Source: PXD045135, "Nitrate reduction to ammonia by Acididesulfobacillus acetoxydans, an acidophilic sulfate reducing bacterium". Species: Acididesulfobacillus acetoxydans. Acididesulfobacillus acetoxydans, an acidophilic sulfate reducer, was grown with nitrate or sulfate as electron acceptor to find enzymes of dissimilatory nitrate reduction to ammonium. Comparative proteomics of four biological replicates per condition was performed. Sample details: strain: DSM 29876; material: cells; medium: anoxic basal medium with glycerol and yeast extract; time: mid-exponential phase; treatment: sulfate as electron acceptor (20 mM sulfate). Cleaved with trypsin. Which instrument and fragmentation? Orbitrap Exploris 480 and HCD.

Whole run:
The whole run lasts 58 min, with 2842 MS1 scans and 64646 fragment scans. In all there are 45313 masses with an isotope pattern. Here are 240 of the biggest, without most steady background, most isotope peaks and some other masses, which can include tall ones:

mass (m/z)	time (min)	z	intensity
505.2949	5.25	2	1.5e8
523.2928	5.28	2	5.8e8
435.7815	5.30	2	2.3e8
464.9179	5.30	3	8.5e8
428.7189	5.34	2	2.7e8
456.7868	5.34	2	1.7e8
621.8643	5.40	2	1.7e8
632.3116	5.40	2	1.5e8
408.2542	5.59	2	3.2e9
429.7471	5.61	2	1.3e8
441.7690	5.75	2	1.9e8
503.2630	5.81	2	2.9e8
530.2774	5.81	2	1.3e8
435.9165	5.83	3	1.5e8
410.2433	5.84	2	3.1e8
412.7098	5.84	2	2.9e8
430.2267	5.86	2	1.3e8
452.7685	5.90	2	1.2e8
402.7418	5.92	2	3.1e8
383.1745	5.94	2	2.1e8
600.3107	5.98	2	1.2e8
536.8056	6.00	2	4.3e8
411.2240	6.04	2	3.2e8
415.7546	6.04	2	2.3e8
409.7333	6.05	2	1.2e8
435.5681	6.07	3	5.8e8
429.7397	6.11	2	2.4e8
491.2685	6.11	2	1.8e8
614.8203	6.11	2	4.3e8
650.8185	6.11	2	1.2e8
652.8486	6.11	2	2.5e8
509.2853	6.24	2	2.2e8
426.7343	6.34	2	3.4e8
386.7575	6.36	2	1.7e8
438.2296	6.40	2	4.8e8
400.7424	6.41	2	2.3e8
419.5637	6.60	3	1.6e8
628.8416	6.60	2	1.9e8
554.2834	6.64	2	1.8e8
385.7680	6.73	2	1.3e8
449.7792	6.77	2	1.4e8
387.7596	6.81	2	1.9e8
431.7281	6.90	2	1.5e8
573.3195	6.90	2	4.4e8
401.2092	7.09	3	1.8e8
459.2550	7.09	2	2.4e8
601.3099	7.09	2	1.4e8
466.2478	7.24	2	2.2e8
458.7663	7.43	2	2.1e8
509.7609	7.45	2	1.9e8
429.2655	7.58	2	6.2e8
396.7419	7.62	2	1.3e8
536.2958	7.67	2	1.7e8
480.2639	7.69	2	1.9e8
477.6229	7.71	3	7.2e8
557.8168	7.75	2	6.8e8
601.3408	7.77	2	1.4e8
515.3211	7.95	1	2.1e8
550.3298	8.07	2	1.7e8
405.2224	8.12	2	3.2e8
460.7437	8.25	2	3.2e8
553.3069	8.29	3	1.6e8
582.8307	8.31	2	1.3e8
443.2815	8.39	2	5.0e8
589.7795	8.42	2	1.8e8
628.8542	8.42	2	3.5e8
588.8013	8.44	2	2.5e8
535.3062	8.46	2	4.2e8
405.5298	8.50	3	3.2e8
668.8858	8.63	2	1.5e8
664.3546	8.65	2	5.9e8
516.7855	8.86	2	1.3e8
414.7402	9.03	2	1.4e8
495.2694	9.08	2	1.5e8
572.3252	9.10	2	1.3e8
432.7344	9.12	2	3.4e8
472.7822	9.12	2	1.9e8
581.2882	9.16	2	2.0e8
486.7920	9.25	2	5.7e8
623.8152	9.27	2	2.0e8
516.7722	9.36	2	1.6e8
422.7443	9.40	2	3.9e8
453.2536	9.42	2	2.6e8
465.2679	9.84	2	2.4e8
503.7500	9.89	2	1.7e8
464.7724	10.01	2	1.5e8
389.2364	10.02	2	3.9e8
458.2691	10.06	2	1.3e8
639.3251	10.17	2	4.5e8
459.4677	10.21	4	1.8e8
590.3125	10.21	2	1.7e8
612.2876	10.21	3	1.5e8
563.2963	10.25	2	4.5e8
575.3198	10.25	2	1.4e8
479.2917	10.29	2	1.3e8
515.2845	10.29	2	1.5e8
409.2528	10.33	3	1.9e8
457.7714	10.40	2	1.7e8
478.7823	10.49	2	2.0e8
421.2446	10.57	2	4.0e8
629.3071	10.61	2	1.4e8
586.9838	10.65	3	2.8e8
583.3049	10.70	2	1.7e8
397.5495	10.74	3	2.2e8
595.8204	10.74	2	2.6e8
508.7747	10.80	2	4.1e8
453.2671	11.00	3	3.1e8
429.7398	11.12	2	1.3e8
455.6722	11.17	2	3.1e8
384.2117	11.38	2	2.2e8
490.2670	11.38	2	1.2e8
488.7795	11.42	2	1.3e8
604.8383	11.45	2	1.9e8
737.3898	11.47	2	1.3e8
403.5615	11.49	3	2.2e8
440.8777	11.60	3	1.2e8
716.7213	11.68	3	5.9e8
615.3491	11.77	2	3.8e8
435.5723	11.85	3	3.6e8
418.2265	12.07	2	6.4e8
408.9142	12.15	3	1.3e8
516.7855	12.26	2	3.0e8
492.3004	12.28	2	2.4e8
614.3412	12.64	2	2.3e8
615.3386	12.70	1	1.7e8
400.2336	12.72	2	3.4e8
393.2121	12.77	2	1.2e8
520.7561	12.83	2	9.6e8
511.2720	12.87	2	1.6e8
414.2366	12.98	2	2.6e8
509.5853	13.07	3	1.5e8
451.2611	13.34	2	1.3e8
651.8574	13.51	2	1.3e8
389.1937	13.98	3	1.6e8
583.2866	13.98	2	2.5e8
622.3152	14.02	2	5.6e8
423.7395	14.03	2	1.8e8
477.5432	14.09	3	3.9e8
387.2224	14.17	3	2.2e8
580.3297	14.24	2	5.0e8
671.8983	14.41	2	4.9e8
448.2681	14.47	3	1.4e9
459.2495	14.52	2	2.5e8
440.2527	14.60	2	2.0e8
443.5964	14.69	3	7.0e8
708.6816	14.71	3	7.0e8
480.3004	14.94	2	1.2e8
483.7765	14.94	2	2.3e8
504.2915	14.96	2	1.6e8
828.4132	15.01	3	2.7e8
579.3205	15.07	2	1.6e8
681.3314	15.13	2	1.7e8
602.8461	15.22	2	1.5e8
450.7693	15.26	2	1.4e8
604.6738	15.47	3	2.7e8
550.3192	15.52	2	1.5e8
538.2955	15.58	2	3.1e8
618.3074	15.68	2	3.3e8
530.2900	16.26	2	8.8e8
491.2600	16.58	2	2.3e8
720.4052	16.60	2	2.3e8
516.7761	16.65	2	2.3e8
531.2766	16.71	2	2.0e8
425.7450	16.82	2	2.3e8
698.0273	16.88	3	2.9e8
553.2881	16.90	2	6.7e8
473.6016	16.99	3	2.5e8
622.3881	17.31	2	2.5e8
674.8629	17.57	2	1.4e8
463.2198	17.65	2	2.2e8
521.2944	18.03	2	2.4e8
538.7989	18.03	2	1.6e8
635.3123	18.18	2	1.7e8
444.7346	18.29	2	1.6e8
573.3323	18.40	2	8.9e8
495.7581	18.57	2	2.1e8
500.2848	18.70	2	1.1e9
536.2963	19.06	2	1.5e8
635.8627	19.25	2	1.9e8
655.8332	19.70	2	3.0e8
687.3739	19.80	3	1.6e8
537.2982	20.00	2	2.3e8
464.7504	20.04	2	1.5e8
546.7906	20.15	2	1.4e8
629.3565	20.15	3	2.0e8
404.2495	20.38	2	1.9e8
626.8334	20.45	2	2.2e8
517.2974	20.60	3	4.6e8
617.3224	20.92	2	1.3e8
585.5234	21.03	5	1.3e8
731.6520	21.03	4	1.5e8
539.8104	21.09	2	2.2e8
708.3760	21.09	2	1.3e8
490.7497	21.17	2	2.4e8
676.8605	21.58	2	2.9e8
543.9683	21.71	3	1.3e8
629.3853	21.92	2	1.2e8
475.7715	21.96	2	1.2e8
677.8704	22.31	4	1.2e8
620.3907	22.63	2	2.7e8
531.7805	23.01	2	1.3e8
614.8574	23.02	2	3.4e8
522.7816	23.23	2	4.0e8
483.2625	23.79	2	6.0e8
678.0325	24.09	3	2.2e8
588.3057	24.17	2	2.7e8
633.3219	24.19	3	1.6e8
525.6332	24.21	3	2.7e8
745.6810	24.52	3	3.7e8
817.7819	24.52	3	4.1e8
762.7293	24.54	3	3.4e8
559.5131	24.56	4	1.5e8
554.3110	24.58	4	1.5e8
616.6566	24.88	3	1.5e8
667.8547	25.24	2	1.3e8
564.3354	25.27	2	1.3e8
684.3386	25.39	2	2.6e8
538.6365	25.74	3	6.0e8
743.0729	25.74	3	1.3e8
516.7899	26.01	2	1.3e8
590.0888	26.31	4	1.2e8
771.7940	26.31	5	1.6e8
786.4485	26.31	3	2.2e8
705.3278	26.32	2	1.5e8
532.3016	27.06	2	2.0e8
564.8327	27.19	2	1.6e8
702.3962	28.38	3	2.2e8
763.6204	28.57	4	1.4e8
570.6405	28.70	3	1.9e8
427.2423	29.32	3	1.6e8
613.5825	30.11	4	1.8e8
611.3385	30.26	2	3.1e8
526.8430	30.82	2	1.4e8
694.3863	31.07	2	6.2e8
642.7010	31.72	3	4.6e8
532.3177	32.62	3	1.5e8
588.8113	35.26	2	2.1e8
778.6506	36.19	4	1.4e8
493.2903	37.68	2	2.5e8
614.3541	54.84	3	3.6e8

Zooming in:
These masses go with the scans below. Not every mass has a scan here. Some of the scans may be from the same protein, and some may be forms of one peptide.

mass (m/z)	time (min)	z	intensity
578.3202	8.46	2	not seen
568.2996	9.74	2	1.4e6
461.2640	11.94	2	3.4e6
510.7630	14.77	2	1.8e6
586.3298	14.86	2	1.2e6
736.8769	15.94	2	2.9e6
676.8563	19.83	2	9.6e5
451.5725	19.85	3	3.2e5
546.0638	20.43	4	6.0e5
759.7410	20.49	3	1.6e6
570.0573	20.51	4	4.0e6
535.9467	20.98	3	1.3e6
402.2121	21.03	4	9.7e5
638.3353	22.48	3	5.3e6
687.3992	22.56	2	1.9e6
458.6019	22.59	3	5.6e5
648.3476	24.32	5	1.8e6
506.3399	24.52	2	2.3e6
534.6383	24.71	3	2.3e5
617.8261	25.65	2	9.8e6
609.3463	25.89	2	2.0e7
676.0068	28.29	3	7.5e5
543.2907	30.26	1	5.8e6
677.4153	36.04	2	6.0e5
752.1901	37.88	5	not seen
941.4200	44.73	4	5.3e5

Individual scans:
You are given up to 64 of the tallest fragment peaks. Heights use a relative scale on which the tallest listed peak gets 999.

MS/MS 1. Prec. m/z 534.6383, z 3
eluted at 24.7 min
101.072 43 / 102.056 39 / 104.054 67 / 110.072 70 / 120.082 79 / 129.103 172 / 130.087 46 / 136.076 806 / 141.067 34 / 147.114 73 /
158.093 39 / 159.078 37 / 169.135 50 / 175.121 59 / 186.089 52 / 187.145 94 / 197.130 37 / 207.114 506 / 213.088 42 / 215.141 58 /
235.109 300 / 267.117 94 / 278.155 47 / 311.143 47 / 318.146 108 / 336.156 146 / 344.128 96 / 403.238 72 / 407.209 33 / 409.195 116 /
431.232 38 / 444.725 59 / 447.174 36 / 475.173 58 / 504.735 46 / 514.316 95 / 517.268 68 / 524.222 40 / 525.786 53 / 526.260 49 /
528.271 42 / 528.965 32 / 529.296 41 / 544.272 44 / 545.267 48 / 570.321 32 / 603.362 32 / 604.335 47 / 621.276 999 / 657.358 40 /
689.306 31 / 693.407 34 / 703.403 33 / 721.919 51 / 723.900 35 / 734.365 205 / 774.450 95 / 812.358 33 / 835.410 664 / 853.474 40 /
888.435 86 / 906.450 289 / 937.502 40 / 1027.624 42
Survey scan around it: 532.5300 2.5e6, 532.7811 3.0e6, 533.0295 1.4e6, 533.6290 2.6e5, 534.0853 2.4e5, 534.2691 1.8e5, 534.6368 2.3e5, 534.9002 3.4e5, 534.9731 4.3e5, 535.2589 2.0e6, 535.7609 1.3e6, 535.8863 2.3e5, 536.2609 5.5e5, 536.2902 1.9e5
Sequences that fit:
  KLAGWFPAVSRQGGK (0.25)
Labelled peaks: 129.103 y1-H2O | 120.082 immonium F | 147.114 y1 | 130.087 y1-NH3 | 101.072 immonium Q | 529.296 b10 2+ | 853.474 b8-H2O | 703.403 b6 | 528.965 precursor-NH3 3+
Likely also present: YATLPDMMK [z=2] - 235.109 b2 | 278.155 y2 | 336.156 b3 | 409.195 y3 | 524.222 y4 | 621.276 y5 | 835.410 y7

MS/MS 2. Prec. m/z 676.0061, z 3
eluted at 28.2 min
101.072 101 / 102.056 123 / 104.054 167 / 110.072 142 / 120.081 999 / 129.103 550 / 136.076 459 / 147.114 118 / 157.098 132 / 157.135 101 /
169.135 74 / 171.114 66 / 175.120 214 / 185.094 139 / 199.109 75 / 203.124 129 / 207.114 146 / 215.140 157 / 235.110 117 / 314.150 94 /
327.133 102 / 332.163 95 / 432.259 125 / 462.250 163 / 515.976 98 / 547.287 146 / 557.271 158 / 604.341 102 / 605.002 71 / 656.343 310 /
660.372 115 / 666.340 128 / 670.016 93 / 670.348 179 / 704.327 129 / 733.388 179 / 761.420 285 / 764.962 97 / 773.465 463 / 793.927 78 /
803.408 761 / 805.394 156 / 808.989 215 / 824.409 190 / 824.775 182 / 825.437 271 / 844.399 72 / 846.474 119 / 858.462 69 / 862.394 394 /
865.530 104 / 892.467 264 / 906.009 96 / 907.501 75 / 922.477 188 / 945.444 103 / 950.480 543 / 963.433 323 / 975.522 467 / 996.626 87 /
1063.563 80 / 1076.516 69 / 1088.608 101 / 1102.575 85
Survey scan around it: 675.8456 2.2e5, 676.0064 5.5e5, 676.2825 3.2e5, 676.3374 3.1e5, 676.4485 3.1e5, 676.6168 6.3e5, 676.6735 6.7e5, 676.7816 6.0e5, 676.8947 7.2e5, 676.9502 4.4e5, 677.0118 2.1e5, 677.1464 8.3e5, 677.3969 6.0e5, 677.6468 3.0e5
Sequences that fit:
  LRGDDVFFLTGTDENAQK (0.90)
Labelled peaks: 120.081 immonium F | 803.408 b7 | 129.103 y1-H2O | 950.480 b8 | 862.394 y8 | 963.433 y9 | 656.343 b6 | 557.271 b5 | 704.327 y6 | 102.056 immonium E | 147.114 y1 | 945.444 y9-H2O | 101.072 immonium Q | 314.150 internal NAQ | 1063.563 b9 | 1076.516 y10
Likely also present: KIFSQELEIAPTPLHNKGTVLQLK [z=4] - 733.388 b6 | 846.474 b7 | 975.522 b8 | 1088.608 b9

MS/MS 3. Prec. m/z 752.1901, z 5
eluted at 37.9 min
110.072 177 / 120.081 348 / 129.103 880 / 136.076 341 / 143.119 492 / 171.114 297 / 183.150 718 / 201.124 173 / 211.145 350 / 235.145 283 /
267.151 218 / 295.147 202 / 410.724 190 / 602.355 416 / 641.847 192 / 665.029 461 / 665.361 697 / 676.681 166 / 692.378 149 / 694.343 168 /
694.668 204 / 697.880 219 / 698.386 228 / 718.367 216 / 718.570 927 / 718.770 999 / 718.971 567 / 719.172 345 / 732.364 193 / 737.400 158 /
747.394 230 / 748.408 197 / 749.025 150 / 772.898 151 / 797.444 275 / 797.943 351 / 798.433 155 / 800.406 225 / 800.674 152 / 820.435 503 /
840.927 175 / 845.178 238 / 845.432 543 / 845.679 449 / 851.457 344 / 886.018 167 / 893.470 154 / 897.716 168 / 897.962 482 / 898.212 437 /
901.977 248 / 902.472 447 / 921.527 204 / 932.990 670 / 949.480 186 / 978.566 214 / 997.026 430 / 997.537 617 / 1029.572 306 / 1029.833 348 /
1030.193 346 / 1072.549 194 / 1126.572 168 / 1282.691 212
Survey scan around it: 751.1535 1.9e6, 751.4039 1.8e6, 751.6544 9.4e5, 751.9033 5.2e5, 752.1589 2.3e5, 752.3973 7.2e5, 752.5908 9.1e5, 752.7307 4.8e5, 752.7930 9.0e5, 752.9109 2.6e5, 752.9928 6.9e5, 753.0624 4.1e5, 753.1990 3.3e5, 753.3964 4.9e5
Sequences that fit:
  FYLTTPIFYPNSNPHIGTAYTTIAADALARYHR via the M+1 peak (0.45)
  PSRPGMEGHTGRPGTGRPTRPSSAAGTATTAEQPVKR (0.15)
Labelled peaks for the leading candidate: 120.081 immonium F | 136.076 immonium Y | 800.406 y22 3+ | 295.147 y2-NH3 | 1072.549 y9 | 110.072 immonium H | 1126.572 y10-NH3 | 798.433 y6-NH3

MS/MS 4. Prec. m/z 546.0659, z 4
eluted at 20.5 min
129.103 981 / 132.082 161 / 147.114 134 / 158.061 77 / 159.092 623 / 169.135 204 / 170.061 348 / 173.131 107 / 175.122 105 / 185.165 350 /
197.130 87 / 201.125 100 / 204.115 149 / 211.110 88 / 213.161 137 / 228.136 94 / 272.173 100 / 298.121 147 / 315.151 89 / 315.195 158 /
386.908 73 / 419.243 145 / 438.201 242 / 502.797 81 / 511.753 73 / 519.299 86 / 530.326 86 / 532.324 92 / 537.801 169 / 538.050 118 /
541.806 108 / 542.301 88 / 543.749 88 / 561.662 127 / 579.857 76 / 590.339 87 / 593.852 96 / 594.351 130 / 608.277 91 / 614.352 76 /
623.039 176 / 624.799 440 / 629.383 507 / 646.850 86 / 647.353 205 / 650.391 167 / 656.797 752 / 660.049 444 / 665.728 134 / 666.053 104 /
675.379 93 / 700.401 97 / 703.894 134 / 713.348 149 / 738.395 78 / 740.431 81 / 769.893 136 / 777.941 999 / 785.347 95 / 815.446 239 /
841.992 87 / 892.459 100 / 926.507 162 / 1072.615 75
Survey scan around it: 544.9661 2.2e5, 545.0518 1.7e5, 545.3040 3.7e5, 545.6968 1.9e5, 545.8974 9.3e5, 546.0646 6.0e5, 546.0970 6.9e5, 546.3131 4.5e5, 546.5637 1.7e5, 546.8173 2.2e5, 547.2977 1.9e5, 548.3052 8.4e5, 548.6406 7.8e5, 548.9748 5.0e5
Sequences that fit:
  WQALKPGTKVEKGEPLFPR (0.99)
Labelled peaks: 777.941 y14 2+ | 159.092 immonium W | 629.383 y5 | 815.446 y7 | 623.039 y17 3+ | 650.391 y11 2+ | 926.507 y8-NH3 | 315.195 y5 2+ | 298.121 b2-NH3 | 419.243 y3 | 665.728 y18 3+ | 703.894 b13-NH3 2+ | 561.662 y15 3+ | 541.806 precursor-NH3 4+ | 175.122 y1 | 272.173 y2 | 675.379 b12-NH3 2+ | 532.324 y4 | 315.151 b2 | 841.992 y15 2+

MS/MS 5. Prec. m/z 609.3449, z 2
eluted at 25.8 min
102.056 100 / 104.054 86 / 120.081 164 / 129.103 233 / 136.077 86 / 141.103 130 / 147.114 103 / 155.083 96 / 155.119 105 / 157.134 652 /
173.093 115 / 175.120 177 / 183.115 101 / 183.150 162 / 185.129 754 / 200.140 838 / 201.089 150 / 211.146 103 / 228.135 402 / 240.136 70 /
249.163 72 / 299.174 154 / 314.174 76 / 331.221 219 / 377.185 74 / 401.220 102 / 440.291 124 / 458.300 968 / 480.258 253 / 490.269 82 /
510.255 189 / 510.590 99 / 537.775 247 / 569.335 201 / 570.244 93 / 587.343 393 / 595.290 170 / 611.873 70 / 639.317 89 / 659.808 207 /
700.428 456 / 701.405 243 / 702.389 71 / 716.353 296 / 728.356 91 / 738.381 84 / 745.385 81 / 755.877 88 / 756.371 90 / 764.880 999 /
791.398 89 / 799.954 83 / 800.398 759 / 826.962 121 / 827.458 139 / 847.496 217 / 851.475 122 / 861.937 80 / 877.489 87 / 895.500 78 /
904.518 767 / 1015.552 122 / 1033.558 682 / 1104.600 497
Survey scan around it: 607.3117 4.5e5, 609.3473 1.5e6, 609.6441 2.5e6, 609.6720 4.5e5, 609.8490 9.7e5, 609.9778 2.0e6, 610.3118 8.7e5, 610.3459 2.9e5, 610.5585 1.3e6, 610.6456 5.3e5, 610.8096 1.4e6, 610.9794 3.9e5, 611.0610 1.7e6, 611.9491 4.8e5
Sequences that fit:
  IAEGFIEPTLK (0.99)
Labelled peaks: 458.300 y4 | 904.518 y8 | 185.129 b2 | 1033.558 y9 | 157.134 a2 | 1104.600 y10 | 700.428 y6 | 587.343 y5 | 129.103 y1-H2O | 847.496 y7 | 569.335 y5-H2O | 120.081 immonium F | 201.089 internal AE | 440.291 y4-H2O | 1015.552 y9-H2O | 173.093 internal AE-CO | 147.114 y1 | 102.056 immonium E | 314.174 b3

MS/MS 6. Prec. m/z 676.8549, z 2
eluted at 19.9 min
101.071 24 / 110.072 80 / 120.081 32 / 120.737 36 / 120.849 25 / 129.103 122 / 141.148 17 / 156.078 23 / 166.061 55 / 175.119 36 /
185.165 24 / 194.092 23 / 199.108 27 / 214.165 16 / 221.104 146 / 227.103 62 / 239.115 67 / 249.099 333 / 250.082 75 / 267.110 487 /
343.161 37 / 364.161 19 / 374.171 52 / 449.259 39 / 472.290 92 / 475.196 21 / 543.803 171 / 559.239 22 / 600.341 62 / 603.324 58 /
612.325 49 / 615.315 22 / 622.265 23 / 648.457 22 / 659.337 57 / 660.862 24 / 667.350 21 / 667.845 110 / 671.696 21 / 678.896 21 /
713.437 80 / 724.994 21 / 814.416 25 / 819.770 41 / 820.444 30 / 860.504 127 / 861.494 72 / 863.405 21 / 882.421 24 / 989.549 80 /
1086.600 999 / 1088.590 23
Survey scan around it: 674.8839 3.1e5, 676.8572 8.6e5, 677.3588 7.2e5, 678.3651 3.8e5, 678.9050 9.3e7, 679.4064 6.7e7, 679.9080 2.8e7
Sequences that fit:
  EHPEFIQPLSR (0.99)
Labelled peaks: 1086.600 y9 | 267.110 b2 | 249.099 b2-H2O | 543.803 y9 2+ | 860.504 y7 | 667.845 precursor-H2O 2+ | 472.290 y4 | 989.549 y8 | 713.437 y6 | 110.072 immonium H | 239.115 a2 | 227.103 internal PE | 600.341 y5 | 603.324 y10-H2O 2+ | 374.171 internal PEF | 612.325 y10 2+ | 175.119 y1 | 120.081 immonium F | 199.108 internal PE-CO | 101.071 immonium Q | 622.265 b5-H2O | 615.315 internal PEFIQ | 863.405 b7-H2O | 475.196 b4-H2O | 364.161 b3

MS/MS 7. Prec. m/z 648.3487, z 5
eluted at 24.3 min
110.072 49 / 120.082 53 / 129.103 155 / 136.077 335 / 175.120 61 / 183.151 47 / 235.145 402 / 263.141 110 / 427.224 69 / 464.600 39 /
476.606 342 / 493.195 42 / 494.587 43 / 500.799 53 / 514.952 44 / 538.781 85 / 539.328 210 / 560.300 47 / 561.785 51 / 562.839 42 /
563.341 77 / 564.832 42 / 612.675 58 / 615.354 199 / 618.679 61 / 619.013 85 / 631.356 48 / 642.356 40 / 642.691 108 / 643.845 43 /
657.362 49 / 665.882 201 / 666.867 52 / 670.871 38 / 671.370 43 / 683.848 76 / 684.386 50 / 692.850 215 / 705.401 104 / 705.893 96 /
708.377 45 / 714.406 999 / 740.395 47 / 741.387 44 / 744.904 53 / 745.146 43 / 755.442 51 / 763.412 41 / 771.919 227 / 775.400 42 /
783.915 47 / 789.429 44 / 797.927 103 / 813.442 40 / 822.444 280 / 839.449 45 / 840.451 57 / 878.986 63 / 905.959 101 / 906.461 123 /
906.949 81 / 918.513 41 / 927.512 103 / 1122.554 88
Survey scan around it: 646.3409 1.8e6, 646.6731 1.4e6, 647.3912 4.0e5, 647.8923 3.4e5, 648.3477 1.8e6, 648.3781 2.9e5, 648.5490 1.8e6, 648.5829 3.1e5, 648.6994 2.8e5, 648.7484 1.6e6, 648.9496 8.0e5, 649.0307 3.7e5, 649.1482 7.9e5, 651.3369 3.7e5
Sequences that fit:
  YVDDINLKHGASAPLTDPTTQAVKEIERR (0.99)
Labelled peaks: 714.406 y12 2+ | 235.145 a2 | 476.606 y12 3+ | 136.077 immonium Y | 822.444 y14 2+ | 771.919 y13 2+ | 692.850 b13 2+ | 665.882 y11 2+ | 615.354 y10 2+ | 906.461 b17 2+ M+1 | 263.141 b2 | 705.401 y12-H2O 2+ | 927.512 y16 2+ | 797.927 b15 2+ | 905.959 b17 2+ | 705.893 y12-NH3 2+ | 619.013 y16 3+ M+1 | 683.848 b13-H2O 2+ | 427.224 internal PLTD | 878.986 y15 2+ | 175.120 y1 | 618.679 y16 3+ | 500.799 y8 2+ | 684.386 y5-H2O | 110.072 immonium H | 657.362 y11-NH3 2+ | 514.952 y13 3+ | 671.370 y18 3+ | 494.587 b14 3+ | 564.832 y9 2+ | 493.195 b4 | 763.412 y13-NH3 2+ | 918.513 y16-H2O 2+ | 642.356 y17 3+ | 813.442 y14-H2O 2+

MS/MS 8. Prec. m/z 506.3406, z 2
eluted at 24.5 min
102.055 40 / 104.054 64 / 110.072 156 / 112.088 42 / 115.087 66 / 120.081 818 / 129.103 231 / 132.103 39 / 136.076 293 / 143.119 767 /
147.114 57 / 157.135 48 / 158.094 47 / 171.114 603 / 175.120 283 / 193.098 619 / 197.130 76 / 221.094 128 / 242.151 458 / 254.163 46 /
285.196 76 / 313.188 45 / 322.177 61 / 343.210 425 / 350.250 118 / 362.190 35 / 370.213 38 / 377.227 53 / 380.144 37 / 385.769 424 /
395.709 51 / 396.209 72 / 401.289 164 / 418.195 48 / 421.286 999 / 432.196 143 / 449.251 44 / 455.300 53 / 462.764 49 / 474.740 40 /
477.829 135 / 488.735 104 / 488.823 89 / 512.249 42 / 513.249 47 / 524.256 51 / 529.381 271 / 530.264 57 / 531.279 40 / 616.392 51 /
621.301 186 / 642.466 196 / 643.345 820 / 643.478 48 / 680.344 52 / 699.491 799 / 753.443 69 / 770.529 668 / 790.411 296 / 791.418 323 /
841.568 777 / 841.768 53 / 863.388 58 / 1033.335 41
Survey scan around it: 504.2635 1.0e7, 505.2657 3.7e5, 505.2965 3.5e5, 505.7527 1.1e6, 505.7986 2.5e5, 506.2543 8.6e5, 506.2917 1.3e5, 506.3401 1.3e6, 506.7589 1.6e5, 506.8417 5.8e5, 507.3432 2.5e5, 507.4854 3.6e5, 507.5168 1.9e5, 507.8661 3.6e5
Sequences that fit:
  GLAAGLKLLR (0.99)
Labelled peaks: 421.286 y8 2+ | 699.491 y6 | 841.568 y8 | 143.119 a2 | 770.529 y7 | 171.114 b2 | 242.151 b3 | 385.769 y7 2+ | 175.120 y1 | 529.381 y4 | 642.466 y5 | 401.289 y3 | 477.829 y9 2+ | 350.250 y6 2+ | 158.094 y1-NH3 | 313.188 b4 | 112.088 immonium R-NH3 | 370.213 b5

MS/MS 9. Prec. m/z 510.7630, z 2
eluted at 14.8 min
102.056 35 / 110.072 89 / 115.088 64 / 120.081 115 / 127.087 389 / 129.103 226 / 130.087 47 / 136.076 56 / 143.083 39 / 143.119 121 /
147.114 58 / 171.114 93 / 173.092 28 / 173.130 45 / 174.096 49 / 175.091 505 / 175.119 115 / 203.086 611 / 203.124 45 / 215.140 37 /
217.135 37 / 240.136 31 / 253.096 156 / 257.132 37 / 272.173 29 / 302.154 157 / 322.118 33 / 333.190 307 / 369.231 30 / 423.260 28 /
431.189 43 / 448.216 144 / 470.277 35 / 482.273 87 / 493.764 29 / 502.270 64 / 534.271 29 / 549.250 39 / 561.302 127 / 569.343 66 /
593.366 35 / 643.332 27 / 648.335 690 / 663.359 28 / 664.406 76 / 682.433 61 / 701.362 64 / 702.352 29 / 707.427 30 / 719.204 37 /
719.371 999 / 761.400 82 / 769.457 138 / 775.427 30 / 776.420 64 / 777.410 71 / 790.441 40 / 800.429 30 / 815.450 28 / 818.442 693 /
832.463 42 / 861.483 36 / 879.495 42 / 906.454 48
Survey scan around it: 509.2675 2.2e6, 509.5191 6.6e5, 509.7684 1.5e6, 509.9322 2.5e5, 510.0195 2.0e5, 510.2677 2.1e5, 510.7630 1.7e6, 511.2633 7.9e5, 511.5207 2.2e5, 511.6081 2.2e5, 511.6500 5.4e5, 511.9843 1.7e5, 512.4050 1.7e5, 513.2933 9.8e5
Sequences that fit:
  AMVASLDGTR (0.99)
Labelled peaks: 719.371 y7 | 818.442 y8 | 648.335 y6 | 203.086 b2 | 175.091 a2 | 333.190 y3 | 302.154 b3 | 448.216 y4 | 561.302 y5 | 143.119 internal VA-CO | 175.119 y1 | 171.114 internal VA | 701.362 y7-H2O | 431.189 y4-NH3 | 800.429 y8-H2O | 702.352 y7-NH3
Likely also present: AASQAGIYIK [z=2] - 143.083 b2 | 147.114 y1 | 423.260 y3 | 593.366 y5 | 664.406 y6 | 879.495 y8

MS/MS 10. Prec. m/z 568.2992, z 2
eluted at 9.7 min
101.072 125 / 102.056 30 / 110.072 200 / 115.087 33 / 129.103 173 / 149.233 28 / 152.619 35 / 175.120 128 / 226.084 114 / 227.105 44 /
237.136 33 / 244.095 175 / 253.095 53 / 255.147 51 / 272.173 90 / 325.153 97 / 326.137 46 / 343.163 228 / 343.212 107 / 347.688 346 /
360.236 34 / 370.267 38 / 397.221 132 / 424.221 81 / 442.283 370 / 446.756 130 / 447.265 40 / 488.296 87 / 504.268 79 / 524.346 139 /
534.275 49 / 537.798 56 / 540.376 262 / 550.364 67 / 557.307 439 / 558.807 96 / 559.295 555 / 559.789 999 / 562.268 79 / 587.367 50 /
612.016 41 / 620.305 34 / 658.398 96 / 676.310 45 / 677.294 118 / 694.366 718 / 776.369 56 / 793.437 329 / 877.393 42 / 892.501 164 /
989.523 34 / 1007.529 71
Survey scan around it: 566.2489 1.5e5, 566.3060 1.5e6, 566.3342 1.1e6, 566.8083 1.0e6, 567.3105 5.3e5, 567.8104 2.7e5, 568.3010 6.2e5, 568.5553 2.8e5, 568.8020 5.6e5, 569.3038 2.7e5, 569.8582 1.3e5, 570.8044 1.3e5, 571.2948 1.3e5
Sequences that fit:
  QDVVHDVAPR (0.99)
Labelled peaks: 559.789 precursor-NH3 2+ | 694.366 y6 | 559.295 precursor-H2O 2+ | 557.307 y5 | 442.283 y4 | 347.688 y6 2+ | 793.437 y7 | 343.163 b3 | 110.072 immonium H | 244.095 b2 | 892.501 y8 | 397.221 y7 2+ | 446.756 y8 2+ | 175.120 y1 | 101.072 a1 | 677.294 b6-NH3 | 226.084 b2-H2O | 343.212 y3 | 325.153 b3-H2O | 272.173 y2 | 424.221 b4-H2O | 562.268 b5-NH3 | 504.268 y9 2+ | 1007.529 y9 | 776.369 b7-NH3 | 253.095 internal HD | 255.147 y2-NH3 | 326.137 b3-NH3 | 676.310 b6-H2O | 989.523 y9-H2O | 237.136 internal VH

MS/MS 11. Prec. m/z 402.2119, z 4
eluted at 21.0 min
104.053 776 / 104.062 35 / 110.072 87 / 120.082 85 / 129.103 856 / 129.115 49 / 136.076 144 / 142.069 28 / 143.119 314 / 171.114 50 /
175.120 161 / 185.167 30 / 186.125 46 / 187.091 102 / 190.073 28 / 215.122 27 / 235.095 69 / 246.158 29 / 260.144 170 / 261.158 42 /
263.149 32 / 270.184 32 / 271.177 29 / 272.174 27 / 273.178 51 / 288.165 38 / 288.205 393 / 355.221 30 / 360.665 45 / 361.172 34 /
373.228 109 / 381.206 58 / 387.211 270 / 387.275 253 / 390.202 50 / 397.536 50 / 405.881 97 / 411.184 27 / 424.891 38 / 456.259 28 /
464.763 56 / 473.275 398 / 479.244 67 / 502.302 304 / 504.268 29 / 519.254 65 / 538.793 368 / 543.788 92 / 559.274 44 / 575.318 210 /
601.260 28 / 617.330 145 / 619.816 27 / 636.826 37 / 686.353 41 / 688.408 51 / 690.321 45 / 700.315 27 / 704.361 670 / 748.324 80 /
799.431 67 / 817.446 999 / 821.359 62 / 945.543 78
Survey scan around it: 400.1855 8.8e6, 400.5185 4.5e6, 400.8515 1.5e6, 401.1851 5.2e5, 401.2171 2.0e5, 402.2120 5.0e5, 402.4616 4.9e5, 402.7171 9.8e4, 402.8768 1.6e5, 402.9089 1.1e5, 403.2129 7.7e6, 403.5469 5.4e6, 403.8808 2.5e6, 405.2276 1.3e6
Sequences that fit:
  AVYGHGWFLGKEGGK (0.99)
Labelled peaks: 129.103 y1-H2O | 143.119 a2 | 575.318 y6 | 136.076 immonium Y | 187.091 y4-NH3 2+ | 405.881 y11 3+ | 110.072 immonium H | 120.082 immonium F | 479.244 y13 3+ | 688.408 y7 | 390.202 y4 | 171.114 b2 | 186.125 y2-H2O | 261.158 y3 | 288.165 y6 2+ | 424.891 y12 3+ | 636.826 y12 2+ | 504.268 internal GWFL

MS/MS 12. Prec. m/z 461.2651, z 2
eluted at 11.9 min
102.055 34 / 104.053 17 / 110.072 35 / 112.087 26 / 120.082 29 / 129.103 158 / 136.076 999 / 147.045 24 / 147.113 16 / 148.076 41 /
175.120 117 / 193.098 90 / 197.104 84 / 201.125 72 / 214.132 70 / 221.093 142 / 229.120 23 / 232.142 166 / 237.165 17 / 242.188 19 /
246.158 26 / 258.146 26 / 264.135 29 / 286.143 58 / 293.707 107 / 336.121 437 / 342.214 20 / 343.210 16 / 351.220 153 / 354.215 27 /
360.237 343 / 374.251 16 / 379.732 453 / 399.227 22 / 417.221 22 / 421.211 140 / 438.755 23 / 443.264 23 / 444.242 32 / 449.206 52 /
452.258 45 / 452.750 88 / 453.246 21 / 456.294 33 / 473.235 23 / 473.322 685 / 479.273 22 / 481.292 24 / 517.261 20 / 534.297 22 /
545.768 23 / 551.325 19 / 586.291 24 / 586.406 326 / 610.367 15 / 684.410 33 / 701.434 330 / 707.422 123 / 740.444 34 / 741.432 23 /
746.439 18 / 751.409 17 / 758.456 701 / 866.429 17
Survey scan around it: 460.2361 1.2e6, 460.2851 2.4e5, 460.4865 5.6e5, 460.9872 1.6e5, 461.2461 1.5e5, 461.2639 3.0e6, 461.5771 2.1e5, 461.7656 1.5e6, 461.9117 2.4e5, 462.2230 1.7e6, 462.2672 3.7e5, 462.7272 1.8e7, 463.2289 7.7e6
Sequences that fit:
  YGDILKGR (0.99)
Labelled peaks: 136.076 immonium Y | 758.456 y7 | 473.322 y4 | 379.732 y7 2+ | 336.121 b3 | 360.237 y3 | 701.434 y6 | 586.406 y5 | 232.142 y2 | 351.220 y6 2+ | 221.093 b2 | 421.211 a4 | 175.120 y1 | 293.707 y5 2+ | 193.098 a2 | 452.750 precursor-NH3 2+ | 201.125 internal DI-CO | 214.132 y2-H2O | 286.143 internal GDI | 449.206 b4 | 452.258 precursor-H2O 2+ | 740.444 y7-H2O | 456.294 y4-NH3 | 684.410 y6-NH3 | 112.087 immonium R-NH3 | 741.432 y7-NH3 | 229.120 internal DI | 399.227 internal GDIL | 342.214 y6-H2O 2+ | 242.188 internal LK | 237.165 y4 2+ | 343.210 y3-NH3

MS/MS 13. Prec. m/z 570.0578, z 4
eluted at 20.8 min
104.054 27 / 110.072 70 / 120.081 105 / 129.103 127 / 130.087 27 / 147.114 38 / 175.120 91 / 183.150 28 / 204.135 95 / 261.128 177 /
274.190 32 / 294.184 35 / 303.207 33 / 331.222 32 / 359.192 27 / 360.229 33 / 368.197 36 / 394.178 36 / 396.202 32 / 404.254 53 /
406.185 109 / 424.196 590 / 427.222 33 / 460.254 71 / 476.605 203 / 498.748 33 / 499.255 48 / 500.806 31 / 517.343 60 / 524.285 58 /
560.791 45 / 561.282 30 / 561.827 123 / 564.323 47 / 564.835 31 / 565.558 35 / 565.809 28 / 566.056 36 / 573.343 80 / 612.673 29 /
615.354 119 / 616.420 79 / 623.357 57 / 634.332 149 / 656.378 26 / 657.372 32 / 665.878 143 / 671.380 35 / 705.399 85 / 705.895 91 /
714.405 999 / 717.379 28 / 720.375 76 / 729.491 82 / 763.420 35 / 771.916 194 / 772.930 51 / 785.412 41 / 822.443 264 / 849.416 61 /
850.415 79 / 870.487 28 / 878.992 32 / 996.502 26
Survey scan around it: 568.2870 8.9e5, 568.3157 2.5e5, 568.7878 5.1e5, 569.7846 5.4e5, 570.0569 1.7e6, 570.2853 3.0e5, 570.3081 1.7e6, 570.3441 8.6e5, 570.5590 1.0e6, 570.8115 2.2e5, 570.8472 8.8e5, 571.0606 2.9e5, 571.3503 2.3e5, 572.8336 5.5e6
Relative to scan 7, the neutral mass is about 960.51 Da lighter. Recurring here: that scan's y9 2+, y10 2+, y11 2+, y12 2+, y12 3+, y13 2+, y14 2+ and y15 2+.
Sequences that fit:
  HGASAPLTDPTTQAVKEIERR (0.99)
Labelled peaks: 714.405 y12 2+ | 424.196 b5 | 822.443 y14 2+ | 476.605 y12 3+ | 771.916 y13 2+ | 261.128 b6 2+ | 634.332 b7 | 665.878 y11 2+ | 615.354 y10 2+ | 406.185 b5-H2O | 705.895 y12-NH3 2+ | 175.120 y1 | 705.399 y12-H2O 2+ | 573.343 y4 | 850.415 b9 | 110.072 immonium H | 499.255 internal PTTQA | 368.197 b8 2+ | 566.056 precursor-H2O 4+ M+2 | 565.558 precursor-H2O 4+ | 427.222 internal PLTD | 878.992 y15 2+ | 657.372 y11-NH3 2+ | 331.222 y2 | 396.202 a5 | 500.806 y8 2+ | 564.835 y9 2+ | 717.379 b8-H2O | 565.809 precursor-H2O 4+ M+1 | 359.192 b8-H2O 2+

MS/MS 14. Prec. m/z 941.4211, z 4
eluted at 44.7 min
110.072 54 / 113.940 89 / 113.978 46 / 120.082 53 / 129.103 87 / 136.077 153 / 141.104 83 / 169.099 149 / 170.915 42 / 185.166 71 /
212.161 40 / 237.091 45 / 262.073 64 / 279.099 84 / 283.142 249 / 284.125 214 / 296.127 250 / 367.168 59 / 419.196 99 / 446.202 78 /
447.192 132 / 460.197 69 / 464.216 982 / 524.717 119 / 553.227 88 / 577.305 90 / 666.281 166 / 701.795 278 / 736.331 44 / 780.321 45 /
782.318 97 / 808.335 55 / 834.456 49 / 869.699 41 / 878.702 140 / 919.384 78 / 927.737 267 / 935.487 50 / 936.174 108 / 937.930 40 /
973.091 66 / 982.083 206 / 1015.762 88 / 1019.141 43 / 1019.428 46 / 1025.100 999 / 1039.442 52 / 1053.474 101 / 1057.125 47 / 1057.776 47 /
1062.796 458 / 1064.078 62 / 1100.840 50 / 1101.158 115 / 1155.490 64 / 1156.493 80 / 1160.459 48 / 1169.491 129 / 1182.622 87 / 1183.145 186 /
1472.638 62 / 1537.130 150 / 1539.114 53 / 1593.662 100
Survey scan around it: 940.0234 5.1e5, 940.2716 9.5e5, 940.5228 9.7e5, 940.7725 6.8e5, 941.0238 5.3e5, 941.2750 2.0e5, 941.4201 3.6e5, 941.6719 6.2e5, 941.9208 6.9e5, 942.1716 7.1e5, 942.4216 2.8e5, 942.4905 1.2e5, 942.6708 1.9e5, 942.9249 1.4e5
Sequences that fit: no peptide assigned

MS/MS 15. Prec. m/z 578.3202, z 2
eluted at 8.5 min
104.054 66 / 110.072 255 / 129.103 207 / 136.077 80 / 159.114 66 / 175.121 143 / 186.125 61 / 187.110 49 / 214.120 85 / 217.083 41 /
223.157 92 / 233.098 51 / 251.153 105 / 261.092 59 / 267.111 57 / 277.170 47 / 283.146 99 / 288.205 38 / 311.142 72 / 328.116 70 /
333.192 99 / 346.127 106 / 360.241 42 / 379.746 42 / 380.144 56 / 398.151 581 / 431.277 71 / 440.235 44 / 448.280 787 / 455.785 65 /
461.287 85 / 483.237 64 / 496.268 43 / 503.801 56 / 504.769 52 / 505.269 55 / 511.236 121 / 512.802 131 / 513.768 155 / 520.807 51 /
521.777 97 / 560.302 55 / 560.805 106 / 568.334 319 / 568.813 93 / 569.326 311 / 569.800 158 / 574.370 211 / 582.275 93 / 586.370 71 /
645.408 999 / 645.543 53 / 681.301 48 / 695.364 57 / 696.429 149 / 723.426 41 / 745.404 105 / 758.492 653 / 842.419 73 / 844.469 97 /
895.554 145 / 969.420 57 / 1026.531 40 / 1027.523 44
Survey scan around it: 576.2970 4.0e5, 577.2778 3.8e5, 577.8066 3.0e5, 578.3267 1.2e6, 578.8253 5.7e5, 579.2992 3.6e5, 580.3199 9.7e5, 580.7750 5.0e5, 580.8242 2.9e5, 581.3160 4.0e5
Sequences that fit:
  MEHIALKGTR (0.99)
Labelled peaks: 645.408 y6 | 448.280 y8 2+ | 758.492 y7 | 398.151 b3 | 110.072 immonium H | 574.370 y5 | 895.554 y8 | 175.121 y1 | 512.802 y9 2+ | 511.236 b4 | 251.153 internal HI | 333.192 y3 | 582.275 b5 | 223.157 internal HI-CO | 461.287 y4 | 104.054 immonium M | 186.125 internal KG | 261.092 b2 | 695.364 b6 | 267.111 internal EH | 503.801 y9-H2O 2+ | 380.144 b3-H2O | 233.098 a2 | 379.746 y7 2+

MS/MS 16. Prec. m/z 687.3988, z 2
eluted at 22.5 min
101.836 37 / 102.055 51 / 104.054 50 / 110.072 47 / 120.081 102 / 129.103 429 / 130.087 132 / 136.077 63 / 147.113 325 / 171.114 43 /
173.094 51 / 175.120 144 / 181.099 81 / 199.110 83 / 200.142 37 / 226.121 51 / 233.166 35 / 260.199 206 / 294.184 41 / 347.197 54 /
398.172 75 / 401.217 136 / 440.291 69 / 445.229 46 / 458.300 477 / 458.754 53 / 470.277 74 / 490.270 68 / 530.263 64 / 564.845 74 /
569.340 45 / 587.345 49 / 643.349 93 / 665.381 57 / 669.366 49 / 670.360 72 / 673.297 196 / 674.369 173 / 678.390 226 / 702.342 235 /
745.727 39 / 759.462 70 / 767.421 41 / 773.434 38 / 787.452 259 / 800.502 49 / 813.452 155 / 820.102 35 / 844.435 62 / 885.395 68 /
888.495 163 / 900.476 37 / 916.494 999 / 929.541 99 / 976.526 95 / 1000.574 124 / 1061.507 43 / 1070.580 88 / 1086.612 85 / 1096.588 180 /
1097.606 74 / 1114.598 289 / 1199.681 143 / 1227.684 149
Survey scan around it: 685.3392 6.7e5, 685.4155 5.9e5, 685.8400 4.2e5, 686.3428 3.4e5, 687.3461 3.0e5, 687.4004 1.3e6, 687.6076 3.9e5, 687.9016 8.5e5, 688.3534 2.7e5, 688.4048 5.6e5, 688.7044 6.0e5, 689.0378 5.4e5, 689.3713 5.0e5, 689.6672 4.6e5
Compared with scan 5, this peptide measures about 156.11 Da heavier. Recurring here: that scan's y1, y4 and y5. Moved by the same mass: that scan's b3 to 470.277 (b4 here).
Sequences that fit:
  RIAEGFIEPTLK (0.99)
Labelled peaks: 916.494 b8 | 458.300 y4 | 129.103 y1-H2O | 147.113 y1 | 1114.598 b10 | 787.452 b7 | 678.390 precursor-H2O 2+ | 260.199 y2 | 1096.588 b10-H2O | 674.369 b6 | 888.495 a8 | 1227.684 b11 | 1199.681 y11-H2O | 130.087 y1-NH3 | 120.081 immonium F | 199.110 internal PT | 181.099 internal PT-H2O | 470.277 b4 | 759.462 a7 | 440.291 y4-H2O | 458.754 b8 2+ | 102.055 immonium E | 587.345 y5 | 569.340 y5-H2O | 171.114 internal PT-CO
Likely also present: MNKAELVAAVAEK [z=2] - 347.197 y3 | 445.229 b4 | 929.541 y9 | 1000.574 y10

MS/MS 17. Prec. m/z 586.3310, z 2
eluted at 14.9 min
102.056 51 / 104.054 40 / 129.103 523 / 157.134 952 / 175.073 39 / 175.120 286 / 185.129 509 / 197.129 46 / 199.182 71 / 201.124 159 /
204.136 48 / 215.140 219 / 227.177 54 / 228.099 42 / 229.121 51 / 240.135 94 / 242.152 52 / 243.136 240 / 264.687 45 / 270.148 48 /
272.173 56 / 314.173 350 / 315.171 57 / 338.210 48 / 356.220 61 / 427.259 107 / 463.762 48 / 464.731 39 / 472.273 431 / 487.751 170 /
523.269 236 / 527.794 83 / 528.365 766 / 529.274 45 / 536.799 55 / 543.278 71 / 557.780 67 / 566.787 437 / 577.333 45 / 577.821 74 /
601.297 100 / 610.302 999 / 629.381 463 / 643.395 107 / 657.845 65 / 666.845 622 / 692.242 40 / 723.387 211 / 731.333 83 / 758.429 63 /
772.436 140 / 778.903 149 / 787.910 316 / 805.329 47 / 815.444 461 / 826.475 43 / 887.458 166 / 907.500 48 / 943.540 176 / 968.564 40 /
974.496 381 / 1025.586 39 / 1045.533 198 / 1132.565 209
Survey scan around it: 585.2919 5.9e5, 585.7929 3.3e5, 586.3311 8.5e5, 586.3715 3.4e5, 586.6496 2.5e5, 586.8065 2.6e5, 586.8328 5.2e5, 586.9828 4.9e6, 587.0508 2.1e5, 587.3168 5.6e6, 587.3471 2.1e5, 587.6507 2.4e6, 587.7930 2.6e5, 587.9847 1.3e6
Relative to scan 4, this peptide measures about 1009.59 Da lighter. The peaks in common include scan 4's y1, y2, y5 and y7.
Sequences that fit:
  VEKGEPLFPR (0.99)
Labelled peaks: 629.381 y5 | 815.444 y7 | 472.273 y8 2+ | 175.120 y1 | 943.540 y8 | 201.124 a2 | 527.794 y9-H2O 2+ | 577.821 precursor-NH3 2+ | 543.278 b5 | 758.429 y6 | 272.173 y2 | 536.799 y9 2+ | 229.121 b2 | 102.056 immonium E | 463.762 y8-NH3 2+
Likely also present: AIEILSSASDEDPKKR [z=3] - 185.129 b2 | 314.173 b3 | 427.259 b4 | 528.365 y4 | 643.395 y5 | 772.436 y6 | 887.458 y7 | 974.496 y8 | 1045.533 y9 | 1132.565 y10

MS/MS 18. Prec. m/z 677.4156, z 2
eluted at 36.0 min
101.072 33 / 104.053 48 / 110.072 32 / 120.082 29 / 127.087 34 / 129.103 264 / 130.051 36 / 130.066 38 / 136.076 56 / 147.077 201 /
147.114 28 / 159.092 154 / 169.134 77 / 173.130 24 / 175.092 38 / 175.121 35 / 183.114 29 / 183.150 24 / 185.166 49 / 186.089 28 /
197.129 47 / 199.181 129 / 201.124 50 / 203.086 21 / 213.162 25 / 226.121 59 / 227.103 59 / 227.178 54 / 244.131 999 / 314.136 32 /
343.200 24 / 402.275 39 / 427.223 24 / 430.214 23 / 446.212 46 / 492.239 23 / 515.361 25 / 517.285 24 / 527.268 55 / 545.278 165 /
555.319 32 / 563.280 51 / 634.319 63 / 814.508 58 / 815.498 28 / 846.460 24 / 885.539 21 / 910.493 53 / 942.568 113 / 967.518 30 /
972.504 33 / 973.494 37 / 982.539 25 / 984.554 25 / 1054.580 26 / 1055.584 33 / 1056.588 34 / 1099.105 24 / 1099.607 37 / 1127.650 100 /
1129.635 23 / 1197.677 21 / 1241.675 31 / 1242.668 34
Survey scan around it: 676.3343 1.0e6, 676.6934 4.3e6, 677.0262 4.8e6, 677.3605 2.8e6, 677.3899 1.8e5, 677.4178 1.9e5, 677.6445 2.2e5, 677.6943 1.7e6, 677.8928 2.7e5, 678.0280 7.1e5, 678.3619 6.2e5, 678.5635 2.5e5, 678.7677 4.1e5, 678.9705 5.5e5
Sequences that fit:
  LLGQGAGEILAALK (0.90)
Labelled peaks: 129.103 y1-H2O | 199.181 a2 | 942.568 y10 | 1127.650 y12 | 814.508 y8 | 227.178 b2 | 402.275 y4 | 101.072 immonium Q | 555.319 y12-H2O 2+ | 147.114 y1 | 515.361 y5 | 885.539 y9

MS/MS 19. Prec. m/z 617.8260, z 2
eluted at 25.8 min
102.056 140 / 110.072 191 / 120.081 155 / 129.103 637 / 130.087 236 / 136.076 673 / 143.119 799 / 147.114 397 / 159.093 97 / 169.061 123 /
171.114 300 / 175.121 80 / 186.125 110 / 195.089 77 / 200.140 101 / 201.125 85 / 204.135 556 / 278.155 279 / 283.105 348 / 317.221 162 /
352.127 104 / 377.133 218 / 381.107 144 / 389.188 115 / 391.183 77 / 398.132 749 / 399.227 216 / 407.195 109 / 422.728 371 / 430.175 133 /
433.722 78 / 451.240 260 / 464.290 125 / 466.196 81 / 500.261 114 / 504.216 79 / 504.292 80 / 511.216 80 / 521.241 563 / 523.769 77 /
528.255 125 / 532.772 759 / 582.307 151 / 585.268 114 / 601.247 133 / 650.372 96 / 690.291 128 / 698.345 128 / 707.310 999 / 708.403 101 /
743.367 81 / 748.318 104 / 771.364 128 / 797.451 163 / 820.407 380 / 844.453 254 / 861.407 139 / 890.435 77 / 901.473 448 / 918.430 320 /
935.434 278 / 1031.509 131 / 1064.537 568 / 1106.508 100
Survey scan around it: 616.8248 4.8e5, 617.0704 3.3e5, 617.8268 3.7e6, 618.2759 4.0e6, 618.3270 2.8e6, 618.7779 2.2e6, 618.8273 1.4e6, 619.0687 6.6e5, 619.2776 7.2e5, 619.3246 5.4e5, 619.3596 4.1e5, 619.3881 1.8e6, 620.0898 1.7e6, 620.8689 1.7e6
Against scan 11, the neutral mass is about 371.18 Da lighter. Recurring here: that scan's b2. Moved by the same mass, divided by the ion's charge: scan 11's y6 to 204.135 (y2 here), y7 to 317.221 (y3 here), y12 2+ to 451.240 (y8 2+ here).
Sequences that fit:
  AVYGHGWFLGK (0.99)
Labelled peaks: 143.119 a2 | 532.772 y9 2+ | 136.076 immonium Y | 129.103 y1-H2O | 1064.537 y9 | 204.135 y2 | 901.473 y8 | 147.114 y1 | 422.728 y7 2+ | 918.430 b8 | 171.114 b2 | 451.240 y8 2+ | 844.453 y7 | 130.087 y1-NH3 | 110.072 immonium H | 317.221 y3 | 120.081 immonium F | 582.307 y10 2+ | 1031.509 b9 | 771.364 b7 | 464.290 y4 | 528.255 b5 | 500.261 a5 | 186.125 y2-H2O | 159.093 immonium W | 650.372 y5 | 743.367 a7 | 890.435 a8 | 195.089 internal GH
Likely also present: EGNDLWNEMK [z=2] - 278.155 y2 | 407.195 y3 | 521.241 y4 | 820.407 y6 | 935.434 y7

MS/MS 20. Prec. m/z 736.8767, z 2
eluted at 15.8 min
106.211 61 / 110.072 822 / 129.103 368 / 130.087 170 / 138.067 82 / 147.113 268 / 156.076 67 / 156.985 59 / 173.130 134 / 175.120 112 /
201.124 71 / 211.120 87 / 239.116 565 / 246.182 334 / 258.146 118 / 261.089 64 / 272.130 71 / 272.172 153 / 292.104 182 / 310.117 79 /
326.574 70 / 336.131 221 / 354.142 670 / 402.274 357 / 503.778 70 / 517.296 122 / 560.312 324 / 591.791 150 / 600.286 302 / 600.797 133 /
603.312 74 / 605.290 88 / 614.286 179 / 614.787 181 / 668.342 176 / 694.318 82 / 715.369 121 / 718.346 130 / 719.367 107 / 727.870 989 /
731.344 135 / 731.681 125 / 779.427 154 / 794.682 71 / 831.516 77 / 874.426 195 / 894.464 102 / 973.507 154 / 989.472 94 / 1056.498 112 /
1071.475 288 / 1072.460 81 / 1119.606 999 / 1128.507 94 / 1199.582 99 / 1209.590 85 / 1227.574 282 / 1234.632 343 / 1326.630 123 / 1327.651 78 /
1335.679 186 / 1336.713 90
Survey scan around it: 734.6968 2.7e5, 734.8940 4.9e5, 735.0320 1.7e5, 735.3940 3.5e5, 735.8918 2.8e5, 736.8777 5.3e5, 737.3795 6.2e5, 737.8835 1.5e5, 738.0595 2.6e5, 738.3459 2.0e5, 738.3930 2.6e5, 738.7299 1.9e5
Sequences that fit:
  HTDPKDYVDGVVK (0.99)
Labelled peaks: 1119.606 y10 | 727.870 precursor-H2O 2+ | 110.072 immonium H | 354.142 b3 | 239.116 b2 | 129.103 y1-H2O | 402.274 y4 | 1234.632 y11 | 246.182 y2 | 560.312 y10 2+ | 1071.475 b9 | 1227.574 b11 | 147.113 y1 | 336.131 b3-H2O | 1335.679 y12 | 614.787 b11 2+ M+1 | 614.286 b11 2+ | 668.342 y12 2+ | 130.087 y1-NH3 | 779.427 y7 | 718.346 internal PKDYVD | 1326.630 b12 | 517.296 y5 | 894.464 y8 | 1128.507 b10 | 605.290 b11-H2O 2+ | 211.120 a2 | 694.318 b6 | 603.312 internal PKDYV

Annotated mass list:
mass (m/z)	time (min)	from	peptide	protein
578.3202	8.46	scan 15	MEHIALKGTR	minC
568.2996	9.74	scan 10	QDVVHDVAPR	ComF operon protein 1 (A0A8S0WVM4)
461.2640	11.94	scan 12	YGDILKGR	HI0933 protein (A0A8S0W406)
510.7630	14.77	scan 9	AMVASLDGTR	hemC
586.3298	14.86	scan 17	VEKGEPLFPR	metG
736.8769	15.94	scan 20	HTDPKDYVDGVVK	metG
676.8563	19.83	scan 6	EHPEFIQPLSR	metG
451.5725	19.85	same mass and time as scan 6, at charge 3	EHPEFIQPLSR	metG
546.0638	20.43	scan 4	WQALKPGTKVEKGEPLFPR	metG
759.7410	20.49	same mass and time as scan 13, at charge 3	HGASAPLTDPTTQAVKEIERR	HI0933 protein (A0A8S0W406)
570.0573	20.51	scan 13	HGASAPLTDPTTQAVKEIERR	HI0933 protein (A0A8S0W406)
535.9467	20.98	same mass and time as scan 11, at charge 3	AVYGHGWFLGKEGGK	metG
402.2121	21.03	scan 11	AVYGHGWFLGKEGGK	metG
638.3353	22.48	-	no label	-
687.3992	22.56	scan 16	RIAEGFIEPTLK	HI0933 protein (A0A8S0W406)
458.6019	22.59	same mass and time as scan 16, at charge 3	RIAEGFIEPTLK	HI0933 protein (A0A8S0W406)
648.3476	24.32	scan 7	YVDDINLKHGASAPLTDPTTQAVKEIERR	HI0933 protein (A0A8S0W406)
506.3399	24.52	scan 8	GLAAGLKLLR	HI0933 protein (A0A8S0W406)
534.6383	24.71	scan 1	KLAGWFPAVSRQGGK (only a guess)	ComF operon protein 1 (A0A8S0WVM4), if the peptide is right
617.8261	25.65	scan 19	AVYGHGWFLGK	metG
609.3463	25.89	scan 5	IAEGFIEPTLK	HI0933 protein (A0A8S0W406)
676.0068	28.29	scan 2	LRGDDVFFLTGTDENAQK	metG
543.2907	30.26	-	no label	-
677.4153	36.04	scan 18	LLGQGAGEILAALK	hemC
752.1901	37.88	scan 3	FYLTTPIFYPNSNPHIGTAYTTIAADALARYHR via the M+1 peak (only a guess)	metG, if the peptide is right
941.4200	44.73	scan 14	no label	-

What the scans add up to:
- Scans 2, 4, 6, 11, 17, 19 and 20: 7 peptides of Methionine--tRNA ligase (metG, A0A8S0WVU4). These scans cover residues 67-84, 93-105, 207-217, 312-326 and 519-537 of its 709 residues. Scan 3 may belong here too.
- Scans 5, 7, 8, 12, 13 and 16: 6 peptides of HI0933 protein (DEACI_2484, A0A8S0W406). These scans cover residues 112-150, 355-362 and 368-379 of its 479 residues.
- Scans 9 and 18: 2 peptides of Porphobilinogen deaminase (hemC, A0A8S0W8D1). These scans cover residues 259-268 and 290-303 of its 303 residues.